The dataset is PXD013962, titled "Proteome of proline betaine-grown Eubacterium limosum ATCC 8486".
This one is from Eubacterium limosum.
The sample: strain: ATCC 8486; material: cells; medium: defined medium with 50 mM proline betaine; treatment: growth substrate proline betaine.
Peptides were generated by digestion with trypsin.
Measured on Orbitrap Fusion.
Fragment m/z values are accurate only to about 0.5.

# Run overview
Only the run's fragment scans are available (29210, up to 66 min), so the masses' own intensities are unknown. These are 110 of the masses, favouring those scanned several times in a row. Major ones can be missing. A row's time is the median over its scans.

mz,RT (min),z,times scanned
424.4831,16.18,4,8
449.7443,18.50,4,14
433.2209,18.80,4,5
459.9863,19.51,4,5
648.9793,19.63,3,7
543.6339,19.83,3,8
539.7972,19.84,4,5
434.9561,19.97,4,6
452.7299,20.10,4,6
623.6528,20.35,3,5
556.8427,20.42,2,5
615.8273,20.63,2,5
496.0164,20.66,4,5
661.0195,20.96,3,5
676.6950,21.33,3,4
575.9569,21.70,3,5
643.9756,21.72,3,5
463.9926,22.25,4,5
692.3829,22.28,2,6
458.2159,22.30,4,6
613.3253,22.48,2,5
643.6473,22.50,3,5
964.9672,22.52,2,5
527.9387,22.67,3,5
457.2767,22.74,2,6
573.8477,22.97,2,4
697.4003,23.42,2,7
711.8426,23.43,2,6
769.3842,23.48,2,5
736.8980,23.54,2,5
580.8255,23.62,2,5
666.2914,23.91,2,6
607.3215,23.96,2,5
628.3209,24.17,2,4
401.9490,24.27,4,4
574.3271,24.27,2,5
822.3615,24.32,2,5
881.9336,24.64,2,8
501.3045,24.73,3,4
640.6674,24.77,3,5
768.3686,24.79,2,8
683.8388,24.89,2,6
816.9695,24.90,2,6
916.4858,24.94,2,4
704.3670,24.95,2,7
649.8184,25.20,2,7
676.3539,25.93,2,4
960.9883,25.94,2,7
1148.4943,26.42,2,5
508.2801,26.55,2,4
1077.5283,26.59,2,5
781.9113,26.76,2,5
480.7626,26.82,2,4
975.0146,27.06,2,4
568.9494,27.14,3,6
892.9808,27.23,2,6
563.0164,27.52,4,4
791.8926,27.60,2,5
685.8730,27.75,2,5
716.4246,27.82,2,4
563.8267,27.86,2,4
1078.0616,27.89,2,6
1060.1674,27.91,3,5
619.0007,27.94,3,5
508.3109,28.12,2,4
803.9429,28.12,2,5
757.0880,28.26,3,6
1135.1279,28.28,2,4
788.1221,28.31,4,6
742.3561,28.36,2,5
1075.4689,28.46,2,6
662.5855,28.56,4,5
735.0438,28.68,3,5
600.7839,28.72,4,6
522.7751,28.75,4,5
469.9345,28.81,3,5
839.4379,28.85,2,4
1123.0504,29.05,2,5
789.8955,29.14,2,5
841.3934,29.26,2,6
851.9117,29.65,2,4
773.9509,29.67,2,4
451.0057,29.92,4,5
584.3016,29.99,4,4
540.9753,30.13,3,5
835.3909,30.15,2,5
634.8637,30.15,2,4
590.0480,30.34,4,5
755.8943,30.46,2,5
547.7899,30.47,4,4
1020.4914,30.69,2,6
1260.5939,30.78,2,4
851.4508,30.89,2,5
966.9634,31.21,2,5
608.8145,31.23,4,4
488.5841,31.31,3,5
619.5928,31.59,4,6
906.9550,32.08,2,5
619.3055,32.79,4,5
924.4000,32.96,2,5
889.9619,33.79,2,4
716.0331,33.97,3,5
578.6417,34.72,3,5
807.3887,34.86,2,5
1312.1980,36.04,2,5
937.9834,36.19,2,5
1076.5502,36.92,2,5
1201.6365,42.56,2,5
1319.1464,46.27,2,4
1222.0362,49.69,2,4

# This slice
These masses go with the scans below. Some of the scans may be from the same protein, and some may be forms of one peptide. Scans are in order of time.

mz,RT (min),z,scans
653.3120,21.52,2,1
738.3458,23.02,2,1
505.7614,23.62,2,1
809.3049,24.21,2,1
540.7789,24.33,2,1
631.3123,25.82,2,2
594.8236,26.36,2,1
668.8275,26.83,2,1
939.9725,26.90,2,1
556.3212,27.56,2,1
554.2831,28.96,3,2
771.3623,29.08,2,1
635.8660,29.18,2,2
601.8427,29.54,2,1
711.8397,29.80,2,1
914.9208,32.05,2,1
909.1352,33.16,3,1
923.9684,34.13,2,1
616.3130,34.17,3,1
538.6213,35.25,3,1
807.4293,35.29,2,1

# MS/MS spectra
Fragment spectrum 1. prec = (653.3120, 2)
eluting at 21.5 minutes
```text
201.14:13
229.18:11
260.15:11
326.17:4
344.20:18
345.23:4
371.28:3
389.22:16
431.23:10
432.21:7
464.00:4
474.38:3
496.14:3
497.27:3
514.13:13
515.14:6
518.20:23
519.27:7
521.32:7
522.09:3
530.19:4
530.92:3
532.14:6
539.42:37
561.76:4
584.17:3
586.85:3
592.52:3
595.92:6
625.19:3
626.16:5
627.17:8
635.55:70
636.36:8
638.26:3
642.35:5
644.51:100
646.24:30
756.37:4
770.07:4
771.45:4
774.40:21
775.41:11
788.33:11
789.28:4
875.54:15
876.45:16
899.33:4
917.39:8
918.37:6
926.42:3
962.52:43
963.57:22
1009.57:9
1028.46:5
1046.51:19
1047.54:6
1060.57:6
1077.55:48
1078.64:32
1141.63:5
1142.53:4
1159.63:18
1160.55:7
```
Rank 1: DLDSTQQEELK (99%)
Peaks accounted for: 201.14 -> a_2; 229.18 -> b_2; 260.15 -> y_2; 326.17 -> b_3-H2O; 344.20 -> b_3; 371.28 -> y_3-H2O; 389.22 -> y_3; 431.23 -> b_4; 518.20 -> y_4; 519.27 -> y_4 13C; 532.14 -> b_5; 539.42 -> y_9 2+; 595.92 -> y_10 2+; 642.35 -> b_6-H2O; 644.51 -> prec-H2O 2+; 646.24 -> y_5; 756.37 -> y_6-H2O; 771.45 -> b_7-NH3; 774.40 -> y_6; 775.41 -> y_6 13C; 788.33 -> b_7; 789.28 -> b_7 13C; 875.54 -> y_7; 899.33 -> b_8-H2O; 917.39 -> b_8; 962.52 -> y_8; 963.57 -> y_8 13C; 1028.46 -> b_9-H2O; 1046.51 -> b_9; 1047.54 -> b_9 13C; 1060.57 -> y_9-NH3; 1077.55 -> y_9; 1078.64 -> y_9 13C; 1141.63 -> b_10-H2O; 1159.63 -> b_10; 1160.55 -> b_10 13C

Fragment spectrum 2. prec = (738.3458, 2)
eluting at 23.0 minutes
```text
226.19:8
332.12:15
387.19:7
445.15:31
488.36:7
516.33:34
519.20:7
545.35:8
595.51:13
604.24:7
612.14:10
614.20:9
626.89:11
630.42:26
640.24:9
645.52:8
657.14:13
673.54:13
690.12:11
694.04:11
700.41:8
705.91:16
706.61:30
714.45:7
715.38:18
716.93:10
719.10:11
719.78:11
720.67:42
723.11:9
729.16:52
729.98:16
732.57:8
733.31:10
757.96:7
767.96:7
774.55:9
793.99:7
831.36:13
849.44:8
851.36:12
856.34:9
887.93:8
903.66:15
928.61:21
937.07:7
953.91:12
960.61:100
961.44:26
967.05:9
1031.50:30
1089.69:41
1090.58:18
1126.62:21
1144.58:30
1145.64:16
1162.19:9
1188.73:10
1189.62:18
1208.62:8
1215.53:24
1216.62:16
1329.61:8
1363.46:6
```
Rank 1: SEAVEGEEEALANK (99%)
Peaks accounted for: 332.12 -> y_3; 387.19 -> b_4; 445.15 -> y_4; 488.36 -> a_5; 516.33 -> b_5 or y_5; 630.42 -> y_12 2+; 645.52 -> y_6; 729.16 -> prec-H2O 2+; 774.55 -> y_7; 831.36 -> b_8; 903.66 -> y_8; 960.61 -> y_9; 961.44 -> y_9 13C; 1031.50 -> b_10; 1089.69 -> y_10; 1090.58 -> y_10 13C; 1126.62 -> b_11-H2O; 1144.58 -> b_11; 1145.64 -> b_11 13C; 1188.73 -> y_11; 1215.53 -> b_12; 1216.62 -> b_12 13C; 1329.61 -> b_13

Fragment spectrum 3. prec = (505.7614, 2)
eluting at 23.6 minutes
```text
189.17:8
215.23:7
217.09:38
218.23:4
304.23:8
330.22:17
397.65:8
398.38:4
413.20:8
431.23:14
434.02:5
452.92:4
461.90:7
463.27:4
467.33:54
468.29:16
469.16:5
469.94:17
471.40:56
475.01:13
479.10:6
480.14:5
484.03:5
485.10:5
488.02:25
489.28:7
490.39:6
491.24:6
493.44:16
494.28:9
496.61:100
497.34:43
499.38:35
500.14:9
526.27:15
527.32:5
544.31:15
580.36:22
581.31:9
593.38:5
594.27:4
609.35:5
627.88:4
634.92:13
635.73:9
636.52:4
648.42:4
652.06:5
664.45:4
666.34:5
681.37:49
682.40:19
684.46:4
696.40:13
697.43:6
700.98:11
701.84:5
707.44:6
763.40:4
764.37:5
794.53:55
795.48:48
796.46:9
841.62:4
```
Rank 1: SELTLYER (99%)
Peaks accounted for: 189.17 -> a_2; 217.09 -> b_2; 304.23 -> y_2; 330.22 -> b_3; 413.20 -> b_4-H2O; 431.23 -> b_4; 467.33 -> y_3; 468.29 -> y_3 13C; 496.61 -> prec-H2O 2+; 526.27 -> b_5-H2O; 527.32 -> b_5-H2O 13C; 544.31 -> b_5; 580.36 -> y_4; 581.31 -> y_4 13C; 664.45 -> y_5-NH3; 681.37 -> y_5; 682.40 -> y_5 13C; 707.44 -> b_6; 794.53 -> y_6

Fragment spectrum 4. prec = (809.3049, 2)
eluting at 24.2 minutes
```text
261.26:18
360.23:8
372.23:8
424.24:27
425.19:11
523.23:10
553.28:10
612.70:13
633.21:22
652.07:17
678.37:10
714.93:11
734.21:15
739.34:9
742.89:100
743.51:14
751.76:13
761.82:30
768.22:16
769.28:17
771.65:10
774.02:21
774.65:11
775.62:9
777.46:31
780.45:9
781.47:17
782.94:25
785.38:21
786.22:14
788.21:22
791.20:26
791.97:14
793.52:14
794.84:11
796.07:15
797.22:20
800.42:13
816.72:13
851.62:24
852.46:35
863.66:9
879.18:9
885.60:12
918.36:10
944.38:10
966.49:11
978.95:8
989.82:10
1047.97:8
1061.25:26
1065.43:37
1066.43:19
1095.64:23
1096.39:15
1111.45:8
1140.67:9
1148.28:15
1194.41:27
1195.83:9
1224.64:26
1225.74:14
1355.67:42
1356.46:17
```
Rank 1: M[+15.9949]LYEGGGQNEEMED (99%)
Peaks accounted for: 261.26 -> b_2; 424.24 -> b_3; 425.19 -> b_3 13C; 523.23 -> y_4; 553.28 -> b_4; 652.07 -> y_5; 800.42 -> prec-H2O 2+; 852.46 -> b_8; 966.49 -> b_9; 1065.43 -> y_10; 1066.43 -> y_10 13C; 1095.64 -> b_10; 1194.41 -> y_11; 1224.64 -> b_11; 1225.74 -> b_11 13C; 1355.67 -> b_12

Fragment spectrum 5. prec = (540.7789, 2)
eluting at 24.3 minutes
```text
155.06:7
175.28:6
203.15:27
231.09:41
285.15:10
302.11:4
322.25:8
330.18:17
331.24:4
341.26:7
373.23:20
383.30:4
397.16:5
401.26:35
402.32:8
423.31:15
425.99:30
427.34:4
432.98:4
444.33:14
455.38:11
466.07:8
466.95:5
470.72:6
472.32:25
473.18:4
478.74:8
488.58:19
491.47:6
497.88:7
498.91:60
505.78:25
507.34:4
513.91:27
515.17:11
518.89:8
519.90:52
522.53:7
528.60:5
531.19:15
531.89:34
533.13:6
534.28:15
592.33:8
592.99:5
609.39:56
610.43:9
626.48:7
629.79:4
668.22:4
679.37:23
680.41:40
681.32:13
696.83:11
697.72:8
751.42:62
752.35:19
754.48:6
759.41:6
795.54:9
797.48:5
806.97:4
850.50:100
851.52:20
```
Rank 1: VMVAAADTFR (99%)
Peaks accounted for: 175.28 -> y_1; 203.15 -> a_2; 231.09 -> b_2; 322.25 -> y_2; 330.18 -> b_3; 373.23 -> a_4; 383.30 -> b_4-H2O; 401.26 -> b_4; 402.32 -> b_4 13C; 423.31 -> y_3; 425.99 -> y_8 2+; 444.33 -> a_5; 472.32 -> b_5; 473.18 -> b_5 13C; 491.47 -> y_9 2+; 531.89 -> prec-H2O 2+; 592.33 -> y_5-NH3; 609.39 -> y_5; 610.43 -> y_5 13C; 680.41 -> y_6; 681.32 -> y_6 13C; 751.42 -> y_7; 752.35 -> y_7 13C; 759.41 -> b_8; 850.50 -> y_8; 851.52 -> y_8 13C

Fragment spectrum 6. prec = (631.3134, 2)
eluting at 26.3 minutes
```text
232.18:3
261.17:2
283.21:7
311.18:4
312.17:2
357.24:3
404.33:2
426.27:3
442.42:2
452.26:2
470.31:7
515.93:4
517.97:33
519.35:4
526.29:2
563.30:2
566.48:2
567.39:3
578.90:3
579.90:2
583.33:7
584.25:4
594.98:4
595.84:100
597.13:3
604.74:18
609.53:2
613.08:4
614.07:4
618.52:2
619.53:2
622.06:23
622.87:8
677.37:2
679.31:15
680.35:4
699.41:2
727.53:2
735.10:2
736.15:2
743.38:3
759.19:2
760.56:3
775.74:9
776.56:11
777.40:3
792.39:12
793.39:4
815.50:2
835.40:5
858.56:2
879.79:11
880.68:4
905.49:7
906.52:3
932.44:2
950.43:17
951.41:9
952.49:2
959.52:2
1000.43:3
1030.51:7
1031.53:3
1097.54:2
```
Rank 1: GADILLC[+57.0215]DTAGR (99%)
Peaks accounted for: 232.18 -> y_2; 357.24 -> b_4; 452.26 -> b_5-H2O; 470.31 -> b_5; 519.35 -> y_5; 567.39 -> y_10 2+; 583.33 -> b_6; 622.06 -> prec-H2O 2+; 679.31 -> y_6; 680.35 -> y_6 13C; 743.38 -> b_7; 792.39 -> y_7; 793.39 -> y_7 13C; 905.49 -> y_8; 906.52 -> y_8 13C; 959.52 -> b_9; 1030.51 -> b_10; 1031.53 -> b_10 13C

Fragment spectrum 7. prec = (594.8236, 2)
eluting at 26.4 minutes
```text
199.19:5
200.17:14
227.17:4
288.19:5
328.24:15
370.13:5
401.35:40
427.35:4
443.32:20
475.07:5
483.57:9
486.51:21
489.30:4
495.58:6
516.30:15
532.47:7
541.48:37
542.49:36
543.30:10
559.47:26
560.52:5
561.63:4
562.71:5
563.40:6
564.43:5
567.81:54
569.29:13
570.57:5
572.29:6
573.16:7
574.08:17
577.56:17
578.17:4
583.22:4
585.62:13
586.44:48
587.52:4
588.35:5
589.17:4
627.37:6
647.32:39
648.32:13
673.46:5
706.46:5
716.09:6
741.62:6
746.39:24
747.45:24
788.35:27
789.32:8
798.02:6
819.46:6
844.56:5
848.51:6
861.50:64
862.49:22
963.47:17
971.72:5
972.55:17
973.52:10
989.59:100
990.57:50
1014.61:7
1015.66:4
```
Rank 1: AKQDVMDLLR (99%)
Peaks accounted for: 200.17 -> b_2; 288.19 -> y_2; 328.24 -> b_3; 401.35 -> y_3; 443.32 -> b_4; 486.51 -> y_8-H2O 2+; 516.30 -> y_4; 559.47 -> y_9 2+; 585.62 -> prec-H2O 2+; 647.32 -> y_5; 648.32 -> y_5 13C; 673.46 -> b_6; 746.39 -> y_6; 788.35 -> b_7; 789.32 -> b_7 13C; 844.56 -> y_7-NH3; 861.50 -> y_7; 862.49 -> y_7 13C; 972.55 -> y_8-NH3; 973.52 -> y_8-NH3 13C; 989.59 -> y_8; 990.57 -> y_8 13C; 1014.61 -> b_9; 1015.66 -> b_9 13C

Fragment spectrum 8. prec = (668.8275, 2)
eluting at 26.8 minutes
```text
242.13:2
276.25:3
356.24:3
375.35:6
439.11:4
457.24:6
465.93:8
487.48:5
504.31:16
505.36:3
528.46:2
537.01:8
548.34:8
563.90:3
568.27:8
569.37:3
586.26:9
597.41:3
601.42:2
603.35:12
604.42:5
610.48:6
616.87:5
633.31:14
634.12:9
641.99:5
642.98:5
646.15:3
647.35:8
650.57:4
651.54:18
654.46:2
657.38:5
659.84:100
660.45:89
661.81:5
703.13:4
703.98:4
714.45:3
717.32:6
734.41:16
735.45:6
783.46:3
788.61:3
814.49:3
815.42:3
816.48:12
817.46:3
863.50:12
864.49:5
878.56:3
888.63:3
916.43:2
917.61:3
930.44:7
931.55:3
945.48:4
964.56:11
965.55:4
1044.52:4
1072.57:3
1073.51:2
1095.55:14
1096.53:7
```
Rank 1: QIMTEMVEVEK (99%)
Peaks accounted for: 242.13 -> b_2; 276.25 -> y_2; 356.24 -> b_3-NH3; 375.35 -> y_3; 457.24 -> b_4-NH3; 504.31 -> y_4; 505.36 -> y_4 13C; 548.34 -> y_9 2+; 586.26 -> b_5-NH3; 603.35 -> y_5 or b_5; 659.84 -> prec-H2O 2+; 734.41 -> y_6 or b_6; 816.48 -> b_7-NH3; 817.46 -> b_7-NH3 13C; 863.50 -> y_7; 864.49 -> y_7 13C; 945.48 -> b_8-NH3; 964.56 -> y_8; 965.55 -> y_8 13C; 1044.52 -> b_9-NH3; 1095.55 -> y_9; 1096.53 -> y_9 13C

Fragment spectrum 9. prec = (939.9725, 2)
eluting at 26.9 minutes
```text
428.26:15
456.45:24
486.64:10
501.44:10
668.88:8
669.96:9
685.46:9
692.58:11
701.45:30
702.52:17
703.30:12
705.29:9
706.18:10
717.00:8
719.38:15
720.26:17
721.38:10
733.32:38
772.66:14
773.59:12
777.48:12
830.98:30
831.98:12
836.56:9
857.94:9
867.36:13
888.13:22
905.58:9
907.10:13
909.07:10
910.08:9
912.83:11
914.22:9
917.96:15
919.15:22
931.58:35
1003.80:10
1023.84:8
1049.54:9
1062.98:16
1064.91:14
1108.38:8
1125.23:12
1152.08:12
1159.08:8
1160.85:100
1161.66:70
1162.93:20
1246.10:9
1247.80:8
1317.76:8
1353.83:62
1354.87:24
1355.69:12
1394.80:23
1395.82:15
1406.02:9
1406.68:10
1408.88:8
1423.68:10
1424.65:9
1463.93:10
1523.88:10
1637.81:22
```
Rank 1: AFHESFPQYSQTPLVK (99%)
Peaks accounted for: 456.45 -> y_4; 685.46 -> y_6; 701.45 -> b_6-H2O; 702.52 -> b_6-H2O 13C; 719.38 -> b_6; 772.66 -> y_7; 830.98 -> y_14 2+; 1160.85 -> y_10; 1161.66 -> y_10 13C; 1394.80 -> y_12; 1395.82 -> y_12 13C; 1406.68 -> b_12-NH3; 1423.68 -> b_12; 1424.65 -> b_12 13C; 1523.88 -> y_13

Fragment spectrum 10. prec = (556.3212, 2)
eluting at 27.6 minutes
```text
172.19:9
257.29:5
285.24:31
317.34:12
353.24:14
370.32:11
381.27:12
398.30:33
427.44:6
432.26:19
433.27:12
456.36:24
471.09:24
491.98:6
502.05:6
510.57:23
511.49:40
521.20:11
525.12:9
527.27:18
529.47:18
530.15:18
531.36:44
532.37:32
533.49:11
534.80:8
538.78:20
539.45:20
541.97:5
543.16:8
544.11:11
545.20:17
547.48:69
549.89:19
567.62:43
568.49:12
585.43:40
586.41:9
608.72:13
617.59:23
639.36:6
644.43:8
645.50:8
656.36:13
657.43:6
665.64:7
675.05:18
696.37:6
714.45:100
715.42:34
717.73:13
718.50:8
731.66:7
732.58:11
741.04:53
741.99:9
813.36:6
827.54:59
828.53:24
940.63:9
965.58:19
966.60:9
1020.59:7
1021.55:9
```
Rank 1: GNLLEEPVLK (99%)
Peaks accounted for: 172.19 -> b_2; 257.29 -> a_3; 285.24 -> b_3; 370.32 -> a_4; 381.27 -> b_4-NH3; 398.30 -> b_4; 456.36 -> y_4; 471.09 -> y_8 2+; 527.27 -> b_5; 547.48 -> prec-H2O 2+; 585.43 -> y_5; 586.41 -> y_5 13C; 639.36 -> b_6-NH3; 656.36 -> b_6; 657.43 -> b_6 13C; 696.37 -> y_6-H2O; 714.45 -> y_6; 715.42 -> y_6 13C; 827.54 -> y_7; 828.53 -> y_7 13C; 940.63 -> y_8; 965.58 -> b_9; 966.60 -> b_9 13C

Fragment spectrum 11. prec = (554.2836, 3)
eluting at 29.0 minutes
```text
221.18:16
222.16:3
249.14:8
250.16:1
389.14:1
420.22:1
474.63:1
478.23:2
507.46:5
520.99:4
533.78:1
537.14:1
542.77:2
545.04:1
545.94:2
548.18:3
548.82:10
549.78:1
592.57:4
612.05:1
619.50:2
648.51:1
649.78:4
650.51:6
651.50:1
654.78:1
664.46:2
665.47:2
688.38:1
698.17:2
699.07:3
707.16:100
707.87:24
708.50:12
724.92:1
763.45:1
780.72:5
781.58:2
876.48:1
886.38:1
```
Rank 1: TFNDAVHLDGIVMTK (99%)
Peaks accounted for: 221.18 -> a_2; 249.14 -> b_2; 649.78 -> y_12 2+; 707.16 -> y_13 2+; 780.72 -> y_14 2+

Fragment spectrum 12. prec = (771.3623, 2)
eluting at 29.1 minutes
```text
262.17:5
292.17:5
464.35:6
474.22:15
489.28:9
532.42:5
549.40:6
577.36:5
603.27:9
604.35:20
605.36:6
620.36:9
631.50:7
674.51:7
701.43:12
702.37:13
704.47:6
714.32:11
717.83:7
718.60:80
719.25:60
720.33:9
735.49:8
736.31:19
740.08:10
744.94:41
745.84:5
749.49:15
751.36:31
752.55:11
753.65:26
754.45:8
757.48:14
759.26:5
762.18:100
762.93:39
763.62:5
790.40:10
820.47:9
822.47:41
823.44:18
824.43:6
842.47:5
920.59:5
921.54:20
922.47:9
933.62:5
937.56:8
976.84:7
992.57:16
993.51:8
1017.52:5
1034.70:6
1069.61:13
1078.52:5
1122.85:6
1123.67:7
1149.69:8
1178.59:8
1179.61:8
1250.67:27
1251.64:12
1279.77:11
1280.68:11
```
Rank 1: YQTDTIDQIMADK (95%)
Peaks accounted for: 262.17 -> y_2; 292.17 -> b_2; 464.35 -> y_4; 577.36 -> y_5; 704.47 -> b_6-H2O; 762.18 -> prec-H2O 2+; 820.47 -> y_7; 933.62 -> y_8; 1017.52 -> y_9-NH3; 1034.70 -> y_9; 1078.52 -> b_9; 1149.69 -> y_10; 1250.67 -> y_11; 1251.64 -> y_11 13C

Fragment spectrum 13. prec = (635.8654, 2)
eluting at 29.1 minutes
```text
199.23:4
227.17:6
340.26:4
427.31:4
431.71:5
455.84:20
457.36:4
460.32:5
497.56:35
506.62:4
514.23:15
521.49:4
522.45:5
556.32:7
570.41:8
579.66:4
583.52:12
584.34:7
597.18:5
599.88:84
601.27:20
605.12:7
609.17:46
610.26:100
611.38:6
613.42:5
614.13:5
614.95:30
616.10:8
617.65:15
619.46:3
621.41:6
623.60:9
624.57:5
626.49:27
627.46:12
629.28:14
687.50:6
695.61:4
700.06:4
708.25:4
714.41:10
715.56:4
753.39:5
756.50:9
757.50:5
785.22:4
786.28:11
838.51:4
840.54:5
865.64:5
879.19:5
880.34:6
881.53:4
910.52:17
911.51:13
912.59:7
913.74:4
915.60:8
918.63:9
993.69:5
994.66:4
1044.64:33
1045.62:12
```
Rank 1: IIEEVNIEALK (99%)
Peaks accounted for: 199.23 -> a_2; 227.17 -> b_2; 457.36 -> a_4; 460.32 -> y_4; 687.50 -> y_6; 786.28 -> y_7; 915.60 -> y_8; 993.69 -> b_9-H2O; 1044.64 -> y_9; 1045.62 -> y_9 13C

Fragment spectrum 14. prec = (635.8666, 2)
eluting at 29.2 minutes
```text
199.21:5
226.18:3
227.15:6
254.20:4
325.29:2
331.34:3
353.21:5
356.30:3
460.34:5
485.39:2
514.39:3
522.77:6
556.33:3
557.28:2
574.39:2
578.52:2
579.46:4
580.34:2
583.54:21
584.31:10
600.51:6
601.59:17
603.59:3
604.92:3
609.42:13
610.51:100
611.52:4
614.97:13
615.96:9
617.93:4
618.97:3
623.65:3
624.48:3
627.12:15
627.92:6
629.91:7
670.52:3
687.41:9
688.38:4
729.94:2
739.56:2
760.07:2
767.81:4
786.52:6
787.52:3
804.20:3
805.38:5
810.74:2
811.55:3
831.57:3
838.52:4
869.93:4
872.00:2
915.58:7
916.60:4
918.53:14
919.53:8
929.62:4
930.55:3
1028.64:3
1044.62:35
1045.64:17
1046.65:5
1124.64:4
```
The same precursor as scan 13 and at about the same time. Recurring here: that scan's b_2, y_4, y_6, y_7, y_8 and y_9.
Rank 1: IIEEVNIEALK (98%)
Peaks accounted for: 199.21 -> a_2; 227.15 -> b_2; 331.34 -> y_3; 356.30 -> b_3; 460.34 -> y_4; 485.39 -> b_4; 627.12 -> prec-H2O 2+; 687.41 -> y_6; 688.38 -> y_6 13C; 786.52 -> y_7; 787.52 -> y_7 13C; 811.55 -> b_7; 915.58 -> y_8; 916.60 -> y_8 13C; 1044.62 -> y_9; 1045.64 -> y_9 13C; 1124.64 -> b_10

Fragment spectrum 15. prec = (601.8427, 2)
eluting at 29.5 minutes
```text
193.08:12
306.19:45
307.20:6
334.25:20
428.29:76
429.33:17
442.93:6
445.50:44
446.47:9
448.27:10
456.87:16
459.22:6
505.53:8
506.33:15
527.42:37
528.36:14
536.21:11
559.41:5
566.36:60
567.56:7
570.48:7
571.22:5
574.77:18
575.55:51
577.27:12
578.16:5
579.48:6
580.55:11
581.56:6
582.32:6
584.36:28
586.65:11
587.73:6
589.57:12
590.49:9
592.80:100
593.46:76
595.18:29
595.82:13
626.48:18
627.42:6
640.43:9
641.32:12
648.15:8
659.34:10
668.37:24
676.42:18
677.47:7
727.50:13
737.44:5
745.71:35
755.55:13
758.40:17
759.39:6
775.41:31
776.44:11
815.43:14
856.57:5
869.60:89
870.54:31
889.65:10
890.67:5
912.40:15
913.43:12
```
Rank 1: QAFESIVPAIK (50%); or QAFESIVPALK (50%)
I/L variants: identical fragment masses.
Peaks accounted for under the best match: 428.29 -> y_4; 429.33 -> y_4 13C; 448.27 -> a_4; 459.22 -> b_4-NH3; 527.42 -> y_5; 528.36 -> y_5 13C; 592.80 -> prec-H2O 2+; 640.43 -> y_6; 659.34 -> b_6-NH3; 676.42 -> b_6; 677.47 -> b_6 13C; 727.50 -> y_7; 758.40 -> b_7-NH3; 759.39 -> b_7-NH3 13C; 775.41 -> b_7; 776.44 -> b_7 13C; 856.57 -> y_8

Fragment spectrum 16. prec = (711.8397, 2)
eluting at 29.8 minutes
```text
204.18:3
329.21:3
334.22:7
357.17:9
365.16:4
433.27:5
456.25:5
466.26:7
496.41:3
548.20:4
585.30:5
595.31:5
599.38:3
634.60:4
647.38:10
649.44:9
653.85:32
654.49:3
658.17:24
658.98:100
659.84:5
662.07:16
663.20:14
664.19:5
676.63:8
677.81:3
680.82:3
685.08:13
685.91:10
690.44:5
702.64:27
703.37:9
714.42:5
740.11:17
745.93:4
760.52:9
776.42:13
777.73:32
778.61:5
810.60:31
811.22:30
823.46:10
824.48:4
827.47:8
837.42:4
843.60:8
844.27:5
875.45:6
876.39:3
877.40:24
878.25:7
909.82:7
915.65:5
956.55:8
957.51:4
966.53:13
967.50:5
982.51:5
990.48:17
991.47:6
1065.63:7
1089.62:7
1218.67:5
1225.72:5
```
Rank 1: GYLVDVIDDGDNK (90%)
Peaks accounted for: 334.22 -> b_3; 647.38 -> b_6; 702.64 -> prec-H2O 2+; 760.52 -> b_7; 776.42 -> y_7; 990.48 -> y_9 or b_9; 1089.62 -> y_10

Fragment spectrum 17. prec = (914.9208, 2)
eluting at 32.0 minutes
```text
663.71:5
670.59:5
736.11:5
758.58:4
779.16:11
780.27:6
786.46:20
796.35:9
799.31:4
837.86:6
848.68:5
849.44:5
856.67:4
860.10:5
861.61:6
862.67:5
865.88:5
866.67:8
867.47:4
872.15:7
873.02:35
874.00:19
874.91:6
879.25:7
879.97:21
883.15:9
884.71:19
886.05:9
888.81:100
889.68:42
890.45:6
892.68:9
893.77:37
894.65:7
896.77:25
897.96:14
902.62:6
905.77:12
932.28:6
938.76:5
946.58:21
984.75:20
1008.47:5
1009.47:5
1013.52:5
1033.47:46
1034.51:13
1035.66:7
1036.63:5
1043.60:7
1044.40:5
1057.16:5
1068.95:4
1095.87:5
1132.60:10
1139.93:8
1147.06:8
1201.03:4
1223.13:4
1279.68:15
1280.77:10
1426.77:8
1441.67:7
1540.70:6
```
Rank 1: NNSSFFVSC[+57.0215]PDWVAAK (99%)
Peaks accounted for: 786.46 -> y_7; 796.35 -> b_7; 905.77 -> prec-H2O 2+; 946.58 -> y_8; 1033.47 -> y_9; 1034.51 -> y_9 13C; 1043.60 -> b_9; 1044.40 -> b_9 13C; 1132.60 -> y_10; 1279.68 -> y_11; 1280.77 -> y_11 13C; 1426.77 -> y_12; 1441.67 -> b_12; 1540.70 -> b_13

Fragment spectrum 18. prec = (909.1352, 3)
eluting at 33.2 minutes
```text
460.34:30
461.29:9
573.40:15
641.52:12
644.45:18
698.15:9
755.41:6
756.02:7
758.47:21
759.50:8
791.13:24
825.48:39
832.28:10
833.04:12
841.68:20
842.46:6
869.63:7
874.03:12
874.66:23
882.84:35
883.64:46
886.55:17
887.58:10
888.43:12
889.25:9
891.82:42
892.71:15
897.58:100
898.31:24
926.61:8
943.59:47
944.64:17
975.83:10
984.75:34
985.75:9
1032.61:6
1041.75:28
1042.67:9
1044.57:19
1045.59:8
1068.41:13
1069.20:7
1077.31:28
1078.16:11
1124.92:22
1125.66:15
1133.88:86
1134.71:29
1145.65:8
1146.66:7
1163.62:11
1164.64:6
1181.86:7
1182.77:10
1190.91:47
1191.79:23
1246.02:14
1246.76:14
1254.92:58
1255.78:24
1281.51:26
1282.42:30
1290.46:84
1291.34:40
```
Rank 1: EGQGFSVHNLLVLDATTGQNALNQAK (99%)
Peaks accounted for: 460.34 -> y_4; 461.29 -> y_4 13C; 573.40 -> y_5; 641.52 -> b_12 2+; 644.45 -> y_6; 698.15 -> b_13 2+; 755.41 -> b_14 2+; 758.47 -> y_7; 759.50 -> y_7 13C; 791.13 -> b_15 2+; 825.48 -> b_8-NH3; 841.68 -> b_16 2+; 869.63 -> y_8-NH3; 886.55 -> y_8; 887.58 -> y_8 13C; 891.82 -> b_17 2+; 926.61 -> y_9-NH3; 943.59 -> y_9; 944.64 -> y_9 13C; 984.75 -> b_19 2+; 1032.61 -> b_20-H2O 2+; 1041.75 -> b_20 2+; 1044.57 -> y_10; 1045.59 -> y_10 13C; 1077.31 -> b_21 2+; 1133.88 -> b_22 2+; 1145.65 -> y_11; 1146.66 -> y_11 13C; 1181.86 -> b_23-H2O 2+; 1182.77 -> b_11; 1190.91 -> b_23 2+; 1254.92 -> b_24 2+; 1290.46 -> b_25 2+

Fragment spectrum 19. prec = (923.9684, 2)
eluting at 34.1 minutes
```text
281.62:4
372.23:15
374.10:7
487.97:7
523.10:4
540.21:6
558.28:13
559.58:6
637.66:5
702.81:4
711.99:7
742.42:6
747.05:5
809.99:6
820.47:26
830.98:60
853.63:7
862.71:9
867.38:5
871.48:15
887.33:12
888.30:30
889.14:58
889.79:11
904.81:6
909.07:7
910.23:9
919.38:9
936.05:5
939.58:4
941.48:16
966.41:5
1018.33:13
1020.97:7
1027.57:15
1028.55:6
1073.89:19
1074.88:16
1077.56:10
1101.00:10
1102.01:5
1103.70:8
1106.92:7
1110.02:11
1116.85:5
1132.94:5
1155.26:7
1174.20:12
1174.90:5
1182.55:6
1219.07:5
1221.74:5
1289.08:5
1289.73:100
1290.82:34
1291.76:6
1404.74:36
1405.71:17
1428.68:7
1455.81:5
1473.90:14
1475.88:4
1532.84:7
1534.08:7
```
Rank 1: SVQGADPSSVVFDAIGAAR (99%)
Peaks accounted for: 372.23 -> b_4; 540.21 -> b_6-H2O; 558.28 -> b_6 or y_6; 702.81 -> y_14 2+; 742.42 -> b_8; 820.47 -> y_8; 830.98 -> y_17 2+; 871.48 -> y_18-H2O 2+; 919.38 -> y_9; 1027.57 -> b_11; 1028.55 -> b_11 13C; 1289.73 -> y_13; 1290.82 -> y_13 13C; 1404.74 -> y_14; 1405.71 -> y_14 13C; 1455.81 -> b_15-H2O; 1473.90 -> b_15; 1475.88 -> y_15; 1532.84 -> y_16

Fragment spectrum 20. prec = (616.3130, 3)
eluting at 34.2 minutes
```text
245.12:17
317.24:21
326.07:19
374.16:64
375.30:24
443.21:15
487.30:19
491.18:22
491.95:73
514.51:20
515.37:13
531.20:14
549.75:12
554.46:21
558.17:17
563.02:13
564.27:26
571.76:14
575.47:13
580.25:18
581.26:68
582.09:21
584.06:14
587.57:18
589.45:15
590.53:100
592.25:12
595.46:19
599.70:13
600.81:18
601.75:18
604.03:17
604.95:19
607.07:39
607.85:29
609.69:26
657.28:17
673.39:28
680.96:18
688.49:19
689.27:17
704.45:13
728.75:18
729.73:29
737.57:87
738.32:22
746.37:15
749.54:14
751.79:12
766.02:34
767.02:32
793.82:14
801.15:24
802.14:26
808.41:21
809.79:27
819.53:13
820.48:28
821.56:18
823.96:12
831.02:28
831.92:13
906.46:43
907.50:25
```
Rank 1: SVQGADPSSVVFDAIGAAR (99%)
Peaks accounted for: 317.24 -> y_3; 374.16 -> y_4; 443.21 -> b_5; 487.30 -> y_5; 514.51 -> b_11 2+; 558.17 -> b_6 or y_6; 673.39 -> y_7; 680.96 -> b_14 2+; 737.57 -> b_15 2+; 766.02 -> b_16 2+; 820.48 -> y_8; 821.56 -> y_8 13C; 831.02 -> y_17 2+

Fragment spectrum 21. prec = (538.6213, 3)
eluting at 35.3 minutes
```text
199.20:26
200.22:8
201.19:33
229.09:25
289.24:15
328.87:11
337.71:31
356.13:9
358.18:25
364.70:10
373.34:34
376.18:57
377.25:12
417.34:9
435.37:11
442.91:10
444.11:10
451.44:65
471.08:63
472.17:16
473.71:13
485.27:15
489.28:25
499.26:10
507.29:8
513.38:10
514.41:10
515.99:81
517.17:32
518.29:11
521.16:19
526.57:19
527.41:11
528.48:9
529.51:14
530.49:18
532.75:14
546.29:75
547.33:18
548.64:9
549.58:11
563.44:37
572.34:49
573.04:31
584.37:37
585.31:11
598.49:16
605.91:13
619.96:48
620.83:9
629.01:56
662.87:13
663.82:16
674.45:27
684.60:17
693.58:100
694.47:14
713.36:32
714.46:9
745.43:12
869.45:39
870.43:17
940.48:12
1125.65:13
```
Rank 1: DLEIIEGVAQGLSNR (99%)
Peaks accounted for: 201.19 -> a_2; 229.09 -> b_2; 289.24 -> y_2; 337.71 -> y_6 2+; 358.18 -> b_3; 373.34 -> y_7 2+; 376.18 -> y_3; 377.25 -> y_3 13C; 435.37 -> b_8 2+; 451.44 -> y_9 2+; 471.08 -> b_9 2+; 489.28 -> y_4; 515.99 -> y_10 2+; 532.75 -> prec-H2O 3+; 546.29 -> y_5; 547.33 -> y_5 13C; 563.44 -> b_11 2+; 572.34 -> y_11 2+; 584.37 -> b_5; 585.31 -> b_5 13C; 619.96 -> b_12 2+; 629.01 -> y_12 2+; 663.82 -> b_13 2+; 674.45 -> y_6; 693.58 -> y_13 2+; 713.36 -> b_6; 714.46 -> b_6 13C; 745.43 -> y_7; 869.45 -> b_8; 870.43 -> b_8 13C; 940.48 -> b_9; 1125.65 -> b_11

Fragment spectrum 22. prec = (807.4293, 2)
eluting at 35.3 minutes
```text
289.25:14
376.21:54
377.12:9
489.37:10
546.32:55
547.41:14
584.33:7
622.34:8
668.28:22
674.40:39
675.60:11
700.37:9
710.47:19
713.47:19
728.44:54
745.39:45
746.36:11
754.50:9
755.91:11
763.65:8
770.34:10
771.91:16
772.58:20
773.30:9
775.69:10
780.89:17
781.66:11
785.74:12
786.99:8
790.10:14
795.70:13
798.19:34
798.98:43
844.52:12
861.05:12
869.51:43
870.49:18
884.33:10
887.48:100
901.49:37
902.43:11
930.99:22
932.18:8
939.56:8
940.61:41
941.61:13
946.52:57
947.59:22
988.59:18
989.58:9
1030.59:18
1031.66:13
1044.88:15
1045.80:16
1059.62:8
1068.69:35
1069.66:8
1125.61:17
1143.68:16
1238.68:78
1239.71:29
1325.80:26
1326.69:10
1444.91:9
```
The same neutral mass as scan 21, in a different charge state and at about the same time. Shared peaks include scan 21's b_9, b_11, y_2, y_3, y_4, y_5, y_6 and y_7.
Rank 1: DLEIIEGVAQGLSNR (99%)
Peaks accounted for: 289.25 -> y_2; 376.21 -> y_3; 377.12 -> y_3 13C; 489.37 -> y_4; 546.32 -> y_5; 547.41 -> y_5 13C; 584.33 -> b_5; 674.40 -> y_6; 675.60 -> y_6 13C; 713.47 -> b_6; 728.44 -> y_7-NH3; 745.39 -> y_7; 746.36 -> y_7 13C; 770.34 -> b_7; 798.19 -> prec-H2O 2+; 844.52 -> y_8; 869.51 -> b_8; 870.49 -> b_8 13C; 901.49 -> y_9; 902.43 -> y_9 13C; 940.61 -> b_9; 941.61 -> b_9 13C; 1030.59 -> y_10; 1031.66 -> y_10 13C; 1068.69 -> b_10; 1069.66 -> b_10 13C; 1125.61 -> b_11; 1143.68 -> y_11; 1238.68 -> b_12; 1325.80 -> b_13; 1326.69 -> b_13 13C

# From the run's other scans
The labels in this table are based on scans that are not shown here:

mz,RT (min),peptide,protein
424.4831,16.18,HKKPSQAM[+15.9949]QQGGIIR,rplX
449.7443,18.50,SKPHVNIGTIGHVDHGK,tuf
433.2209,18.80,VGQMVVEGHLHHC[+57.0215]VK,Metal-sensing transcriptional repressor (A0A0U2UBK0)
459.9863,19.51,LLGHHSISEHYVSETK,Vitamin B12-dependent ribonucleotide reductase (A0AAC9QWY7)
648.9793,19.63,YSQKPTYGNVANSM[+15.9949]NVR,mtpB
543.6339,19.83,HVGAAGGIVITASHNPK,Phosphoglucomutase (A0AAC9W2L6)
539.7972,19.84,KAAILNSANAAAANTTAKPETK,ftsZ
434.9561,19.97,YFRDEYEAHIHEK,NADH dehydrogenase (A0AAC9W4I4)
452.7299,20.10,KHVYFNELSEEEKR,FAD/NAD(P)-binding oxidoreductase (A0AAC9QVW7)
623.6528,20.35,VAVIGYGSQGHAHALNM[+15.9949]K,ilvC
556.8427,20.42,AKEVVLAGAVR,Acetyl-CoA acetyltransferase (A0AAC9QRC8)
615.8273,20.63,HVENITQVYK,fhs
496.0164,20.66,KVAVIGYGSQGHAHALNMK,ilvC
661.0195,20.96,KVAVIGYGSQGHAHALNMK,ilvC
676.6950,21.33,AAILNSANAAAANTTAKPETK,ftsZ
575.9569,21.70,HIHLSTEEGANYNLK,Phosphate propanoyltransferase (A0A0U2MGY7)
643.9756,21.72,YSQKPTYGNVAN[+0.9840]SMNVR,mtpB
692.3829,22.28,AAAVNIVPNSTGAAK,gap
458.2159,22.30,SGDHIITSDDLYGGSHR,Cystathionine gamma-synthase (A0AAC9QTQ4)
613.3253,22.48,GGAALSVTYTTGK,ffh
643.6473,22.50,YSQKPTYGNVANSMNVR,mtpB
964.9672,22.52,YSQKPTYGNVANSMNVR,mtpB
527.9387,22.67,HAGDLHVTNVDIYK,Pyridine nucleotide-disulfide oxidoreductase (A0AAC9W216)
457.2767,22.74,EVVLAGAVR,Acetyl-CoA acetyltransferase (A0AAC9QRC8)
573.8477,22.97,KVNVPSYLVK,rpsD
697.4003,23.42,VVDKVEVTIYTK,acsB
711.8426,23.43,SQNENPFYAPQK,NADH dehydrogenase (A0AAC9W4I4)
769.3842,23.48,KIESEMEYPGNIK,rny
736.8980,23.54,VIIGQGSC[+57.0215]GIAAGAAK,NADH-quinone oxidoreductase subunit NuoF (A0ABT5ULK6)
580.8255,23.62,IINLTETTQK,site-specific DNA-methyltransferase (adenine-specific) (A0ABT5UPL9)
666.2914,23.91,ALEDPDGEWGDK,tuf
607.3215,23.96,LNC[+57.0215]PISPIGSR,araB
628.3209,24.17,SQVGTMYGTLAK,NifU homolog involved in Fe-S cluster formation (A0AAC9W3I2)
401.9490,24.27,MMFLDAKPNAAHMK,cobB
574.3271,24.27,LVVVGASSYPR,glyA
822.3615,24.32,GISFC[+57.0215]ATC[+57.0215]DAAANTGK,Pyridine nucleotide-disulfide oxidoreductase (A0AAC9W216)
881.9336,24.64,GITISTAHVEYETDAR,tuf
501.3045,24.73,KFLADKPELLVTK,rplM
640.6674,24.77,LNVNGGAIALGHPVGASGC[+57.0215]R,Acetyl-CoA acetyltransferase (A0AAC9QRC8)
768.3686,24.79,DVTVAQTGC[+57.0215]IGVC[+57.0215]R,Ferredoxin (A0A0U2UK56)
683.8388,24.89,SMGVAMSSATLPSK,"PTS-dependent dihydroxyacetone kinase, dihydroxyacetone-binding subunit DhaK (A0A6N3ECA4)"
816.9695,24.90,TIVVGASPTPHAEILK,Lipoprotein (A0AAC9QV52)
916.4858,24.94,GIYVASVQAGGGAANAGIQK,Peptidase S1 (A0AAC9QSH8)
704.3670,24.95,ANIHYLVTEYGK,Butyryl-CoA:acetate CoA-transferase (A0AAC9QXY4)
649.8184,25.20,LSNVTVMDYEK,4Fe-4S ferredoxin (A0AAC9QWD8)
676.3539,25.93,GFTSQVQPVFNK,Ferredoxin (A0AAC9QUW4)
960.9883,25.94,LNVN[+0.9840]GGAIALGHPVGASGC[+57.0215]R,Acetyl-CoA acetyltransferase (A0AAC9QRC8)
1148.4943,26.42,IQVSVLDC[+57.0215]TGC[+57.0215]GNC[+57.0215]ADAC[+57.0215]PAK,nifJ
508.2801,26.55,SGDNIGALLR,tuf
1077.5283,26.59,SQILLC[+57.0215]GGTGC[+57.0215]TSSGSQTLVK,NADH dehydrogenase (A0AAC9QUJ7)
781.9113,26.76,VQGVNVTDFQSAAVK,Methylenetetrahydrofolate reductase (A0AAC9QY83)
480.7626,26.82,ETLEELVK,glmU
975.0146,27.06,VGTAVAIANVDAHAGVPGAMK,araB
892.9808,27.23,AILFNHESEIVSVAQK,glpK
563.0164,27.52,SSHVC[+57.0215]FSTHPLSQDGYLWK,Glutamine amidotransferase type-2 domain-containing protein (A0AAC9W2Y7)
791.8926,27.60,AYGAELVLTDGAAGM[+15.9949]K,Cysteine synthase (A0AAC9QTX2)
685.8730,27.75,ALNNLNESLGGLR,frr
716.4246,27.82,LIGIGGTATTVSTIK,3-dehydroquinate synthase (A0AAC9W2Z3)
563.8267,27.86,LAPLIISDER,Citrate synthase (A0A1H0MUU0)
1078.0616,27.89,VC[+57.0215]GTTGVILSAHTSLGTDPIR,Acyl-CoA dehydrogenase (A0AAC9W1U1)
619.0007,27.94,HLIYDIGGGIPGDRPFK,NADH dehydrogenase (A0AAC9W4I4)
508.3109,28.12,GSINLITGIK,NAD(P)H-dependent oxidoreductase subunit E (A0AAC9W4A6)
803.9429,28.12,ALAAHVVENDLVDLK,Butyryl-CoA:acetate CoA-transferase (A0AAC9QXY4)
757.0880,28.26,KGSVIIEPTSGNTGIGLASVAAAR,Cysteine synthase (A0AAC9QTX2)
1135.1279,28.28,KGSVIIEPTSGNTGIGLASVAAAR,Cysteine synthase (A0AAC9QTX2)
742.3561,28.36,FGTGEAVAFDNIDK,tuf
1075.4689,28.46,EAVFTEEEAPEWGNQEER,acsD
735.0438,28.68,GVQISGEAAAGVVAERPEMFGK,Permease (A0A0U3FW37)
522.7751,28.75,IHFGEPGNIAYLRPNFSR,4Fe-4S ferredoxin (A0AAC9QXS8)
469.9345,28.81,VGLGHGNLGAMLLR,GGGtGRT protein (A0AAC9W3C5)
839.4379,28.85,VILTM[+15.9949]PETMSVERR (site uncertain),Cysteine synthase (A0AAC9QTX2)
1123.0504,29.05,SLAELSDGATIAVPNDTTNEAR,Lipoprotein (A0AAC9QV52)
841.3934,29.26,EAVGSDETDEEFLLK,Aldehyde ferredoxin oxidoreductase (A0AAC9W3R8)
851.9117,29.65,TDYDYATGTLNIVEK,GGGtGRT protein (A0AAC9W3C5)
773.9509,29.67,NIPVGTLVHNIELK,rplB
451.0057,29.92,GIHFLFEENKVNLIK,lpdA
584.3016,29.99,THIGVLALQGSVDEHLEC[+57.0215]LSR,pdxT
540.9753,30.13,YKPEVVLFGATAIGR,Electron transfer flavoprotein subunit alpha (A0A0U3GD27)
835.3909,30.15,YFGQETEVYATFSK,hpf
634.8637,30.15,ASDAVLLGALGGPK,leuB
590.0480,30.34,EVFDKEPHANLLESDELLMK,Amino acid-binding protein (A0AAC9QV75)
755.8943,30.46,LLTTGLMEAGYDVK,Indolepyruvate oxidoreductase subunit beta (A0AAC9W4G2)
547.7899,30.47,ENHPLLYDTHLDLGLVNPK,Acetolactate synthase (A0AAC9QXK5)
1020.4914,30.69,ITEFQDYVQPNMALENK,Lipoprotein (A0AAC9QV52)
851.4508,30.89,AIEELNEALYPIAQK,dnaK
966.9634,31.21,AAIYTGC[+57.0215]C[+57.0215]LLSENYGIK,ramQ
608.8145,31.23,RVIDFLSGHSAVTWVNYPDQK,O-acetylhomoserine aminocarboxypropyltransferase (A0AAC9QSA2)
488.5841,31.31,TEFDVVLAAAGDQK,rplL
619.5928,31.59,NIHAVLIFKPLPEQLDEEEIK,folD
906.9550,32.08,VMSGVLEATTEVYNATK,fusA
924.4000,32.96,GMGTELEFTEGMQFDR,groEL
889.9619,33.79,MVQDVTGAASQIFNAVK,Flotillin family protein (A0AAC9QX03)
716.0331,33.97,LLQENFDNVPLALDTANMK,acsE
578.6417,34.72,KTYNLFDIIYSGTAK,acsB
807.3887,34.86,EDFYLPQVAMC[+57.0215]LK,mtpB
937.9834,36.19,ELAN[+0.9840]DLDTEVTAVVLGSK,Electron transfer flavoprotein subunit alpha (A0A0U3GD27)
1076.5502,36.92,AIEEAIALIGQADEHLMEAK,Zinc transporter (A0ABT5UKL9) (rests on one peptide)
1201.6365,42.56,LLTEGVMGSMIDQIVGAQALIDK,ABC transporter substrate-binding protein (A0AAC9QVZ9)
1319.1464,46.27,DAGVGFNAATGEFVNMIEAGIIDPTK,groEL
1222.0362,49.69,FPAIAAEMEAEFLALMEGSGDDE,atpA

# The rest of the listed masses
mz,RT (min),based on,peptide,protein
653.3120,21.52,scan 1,DLDSTQQEELK,MarR family transcriptional regulator (A0AAC9W2R0)
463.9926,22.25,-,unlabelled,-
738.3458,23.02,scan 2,SEAVEGEEEALANK,Uncharacterized protein (A0AAC9QUK0)
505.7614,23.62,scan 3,SELTLYER,ftsY
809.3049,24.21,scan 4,M[+15.9949]LYEGGGQNEEMED,ftsY
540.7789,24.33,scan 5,VMVAAADTFR,ftsY
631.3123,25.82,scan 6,GADILLC[+57.0215]DTAGR,ftsY
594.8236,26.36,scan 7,AKQDVMDLLR,ftsY
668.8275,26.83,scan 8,QIMTEMVEVEK,ftsY
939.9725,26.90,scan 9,AFHESFPQYSQTPLVK,dpaL
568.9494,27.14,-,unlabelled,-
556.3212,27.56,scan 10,GNLLEEPVLK,MarR family transcriptional regulator (A0AAC9W2R0)
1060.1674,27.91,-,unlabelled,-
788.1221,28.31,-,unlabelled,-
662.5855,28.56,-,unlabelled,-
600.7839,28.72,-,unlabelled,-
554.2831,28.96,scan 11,TFNDAVHLDGIVMTK,ftsY
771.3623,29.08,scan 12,YQTDTIDQIMADK,Uncharacterized protein (A0AAC9QUK0)
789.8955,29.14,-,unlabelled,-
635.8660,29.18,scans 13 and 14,IIEEVNIEALK,MarR family transcriptional regulator (A0AAC9W2R0)
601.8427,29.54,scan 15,QAFESIVPAIK (I or L uncertain),Stage 0 sporulation protein A homolog (A0AAC9W4G8)
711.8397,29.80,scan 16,GYLVDVIDDGDNK,Uncharacterized protein (A0AAC9QUK0)
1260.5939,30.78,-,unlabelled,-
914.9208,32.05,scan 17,NNSSFFVSC[+57.0215]PDWVAAK,dpaL
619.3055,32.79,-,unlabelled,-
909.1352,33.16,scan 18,EGQGFSVHNLLVLDATTGQNALNQAK,ftsY
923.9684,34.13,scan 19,SVQGADPSSVVFDAIGAAR,ftsY
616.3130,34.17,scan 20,SVQGADPSSVVFDAIGAAR,ftsY
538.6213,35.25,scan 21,DLEIIEGVAQGLSNR,Stage 0 sporulation protein A homolog (A0AAC9W4G8)
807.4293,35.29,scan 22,DLEIIEGVAQGLSNR,Stage 0 sporulation protein A homolog (A0AAC9W4G8)
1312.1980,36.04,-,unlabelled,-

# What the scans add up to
- Scans 1, 10, 13 and 14: 3 peptides of MarR family transcriptional regulator (B2M23_07605, A0AAC9W2R0). These scans cover residues 97-128 of its 140 residues.
- Scans 2, 12 and 16: 3 peptides of Uncharacterized protein (B2M23_09950, A0AAC9QUK0). These scans cover residues 63-75, 212-225 and 268-280 of its 373 residues.
- Scans 3, 4, 5, 6, 7, 8, 11, 18, 19 and 20: 9 peptides of Signal recognition particle receptor FtsY (ftsY, A0AAC9W3V3). These scans cover residues 2-9, 74-94, 131-140, 161-179, 182-193, 214-254 and 298-311 of its 311 residues.
- Scans 9 and 17: 2 peptides of Diaminopropionate ammonia-lyase (dpaL, A0ABT5UMM7). These scans cover residues 32-47 and 310-325 of its 403 residues.
- Scans 15, 21 and 22: 2 peptides of Stage 0 sporulation protein A homolog (B2M23_17960, A0AAC9W4G8). These scans cover residues 104-114 and 152-166 of its 206 residues.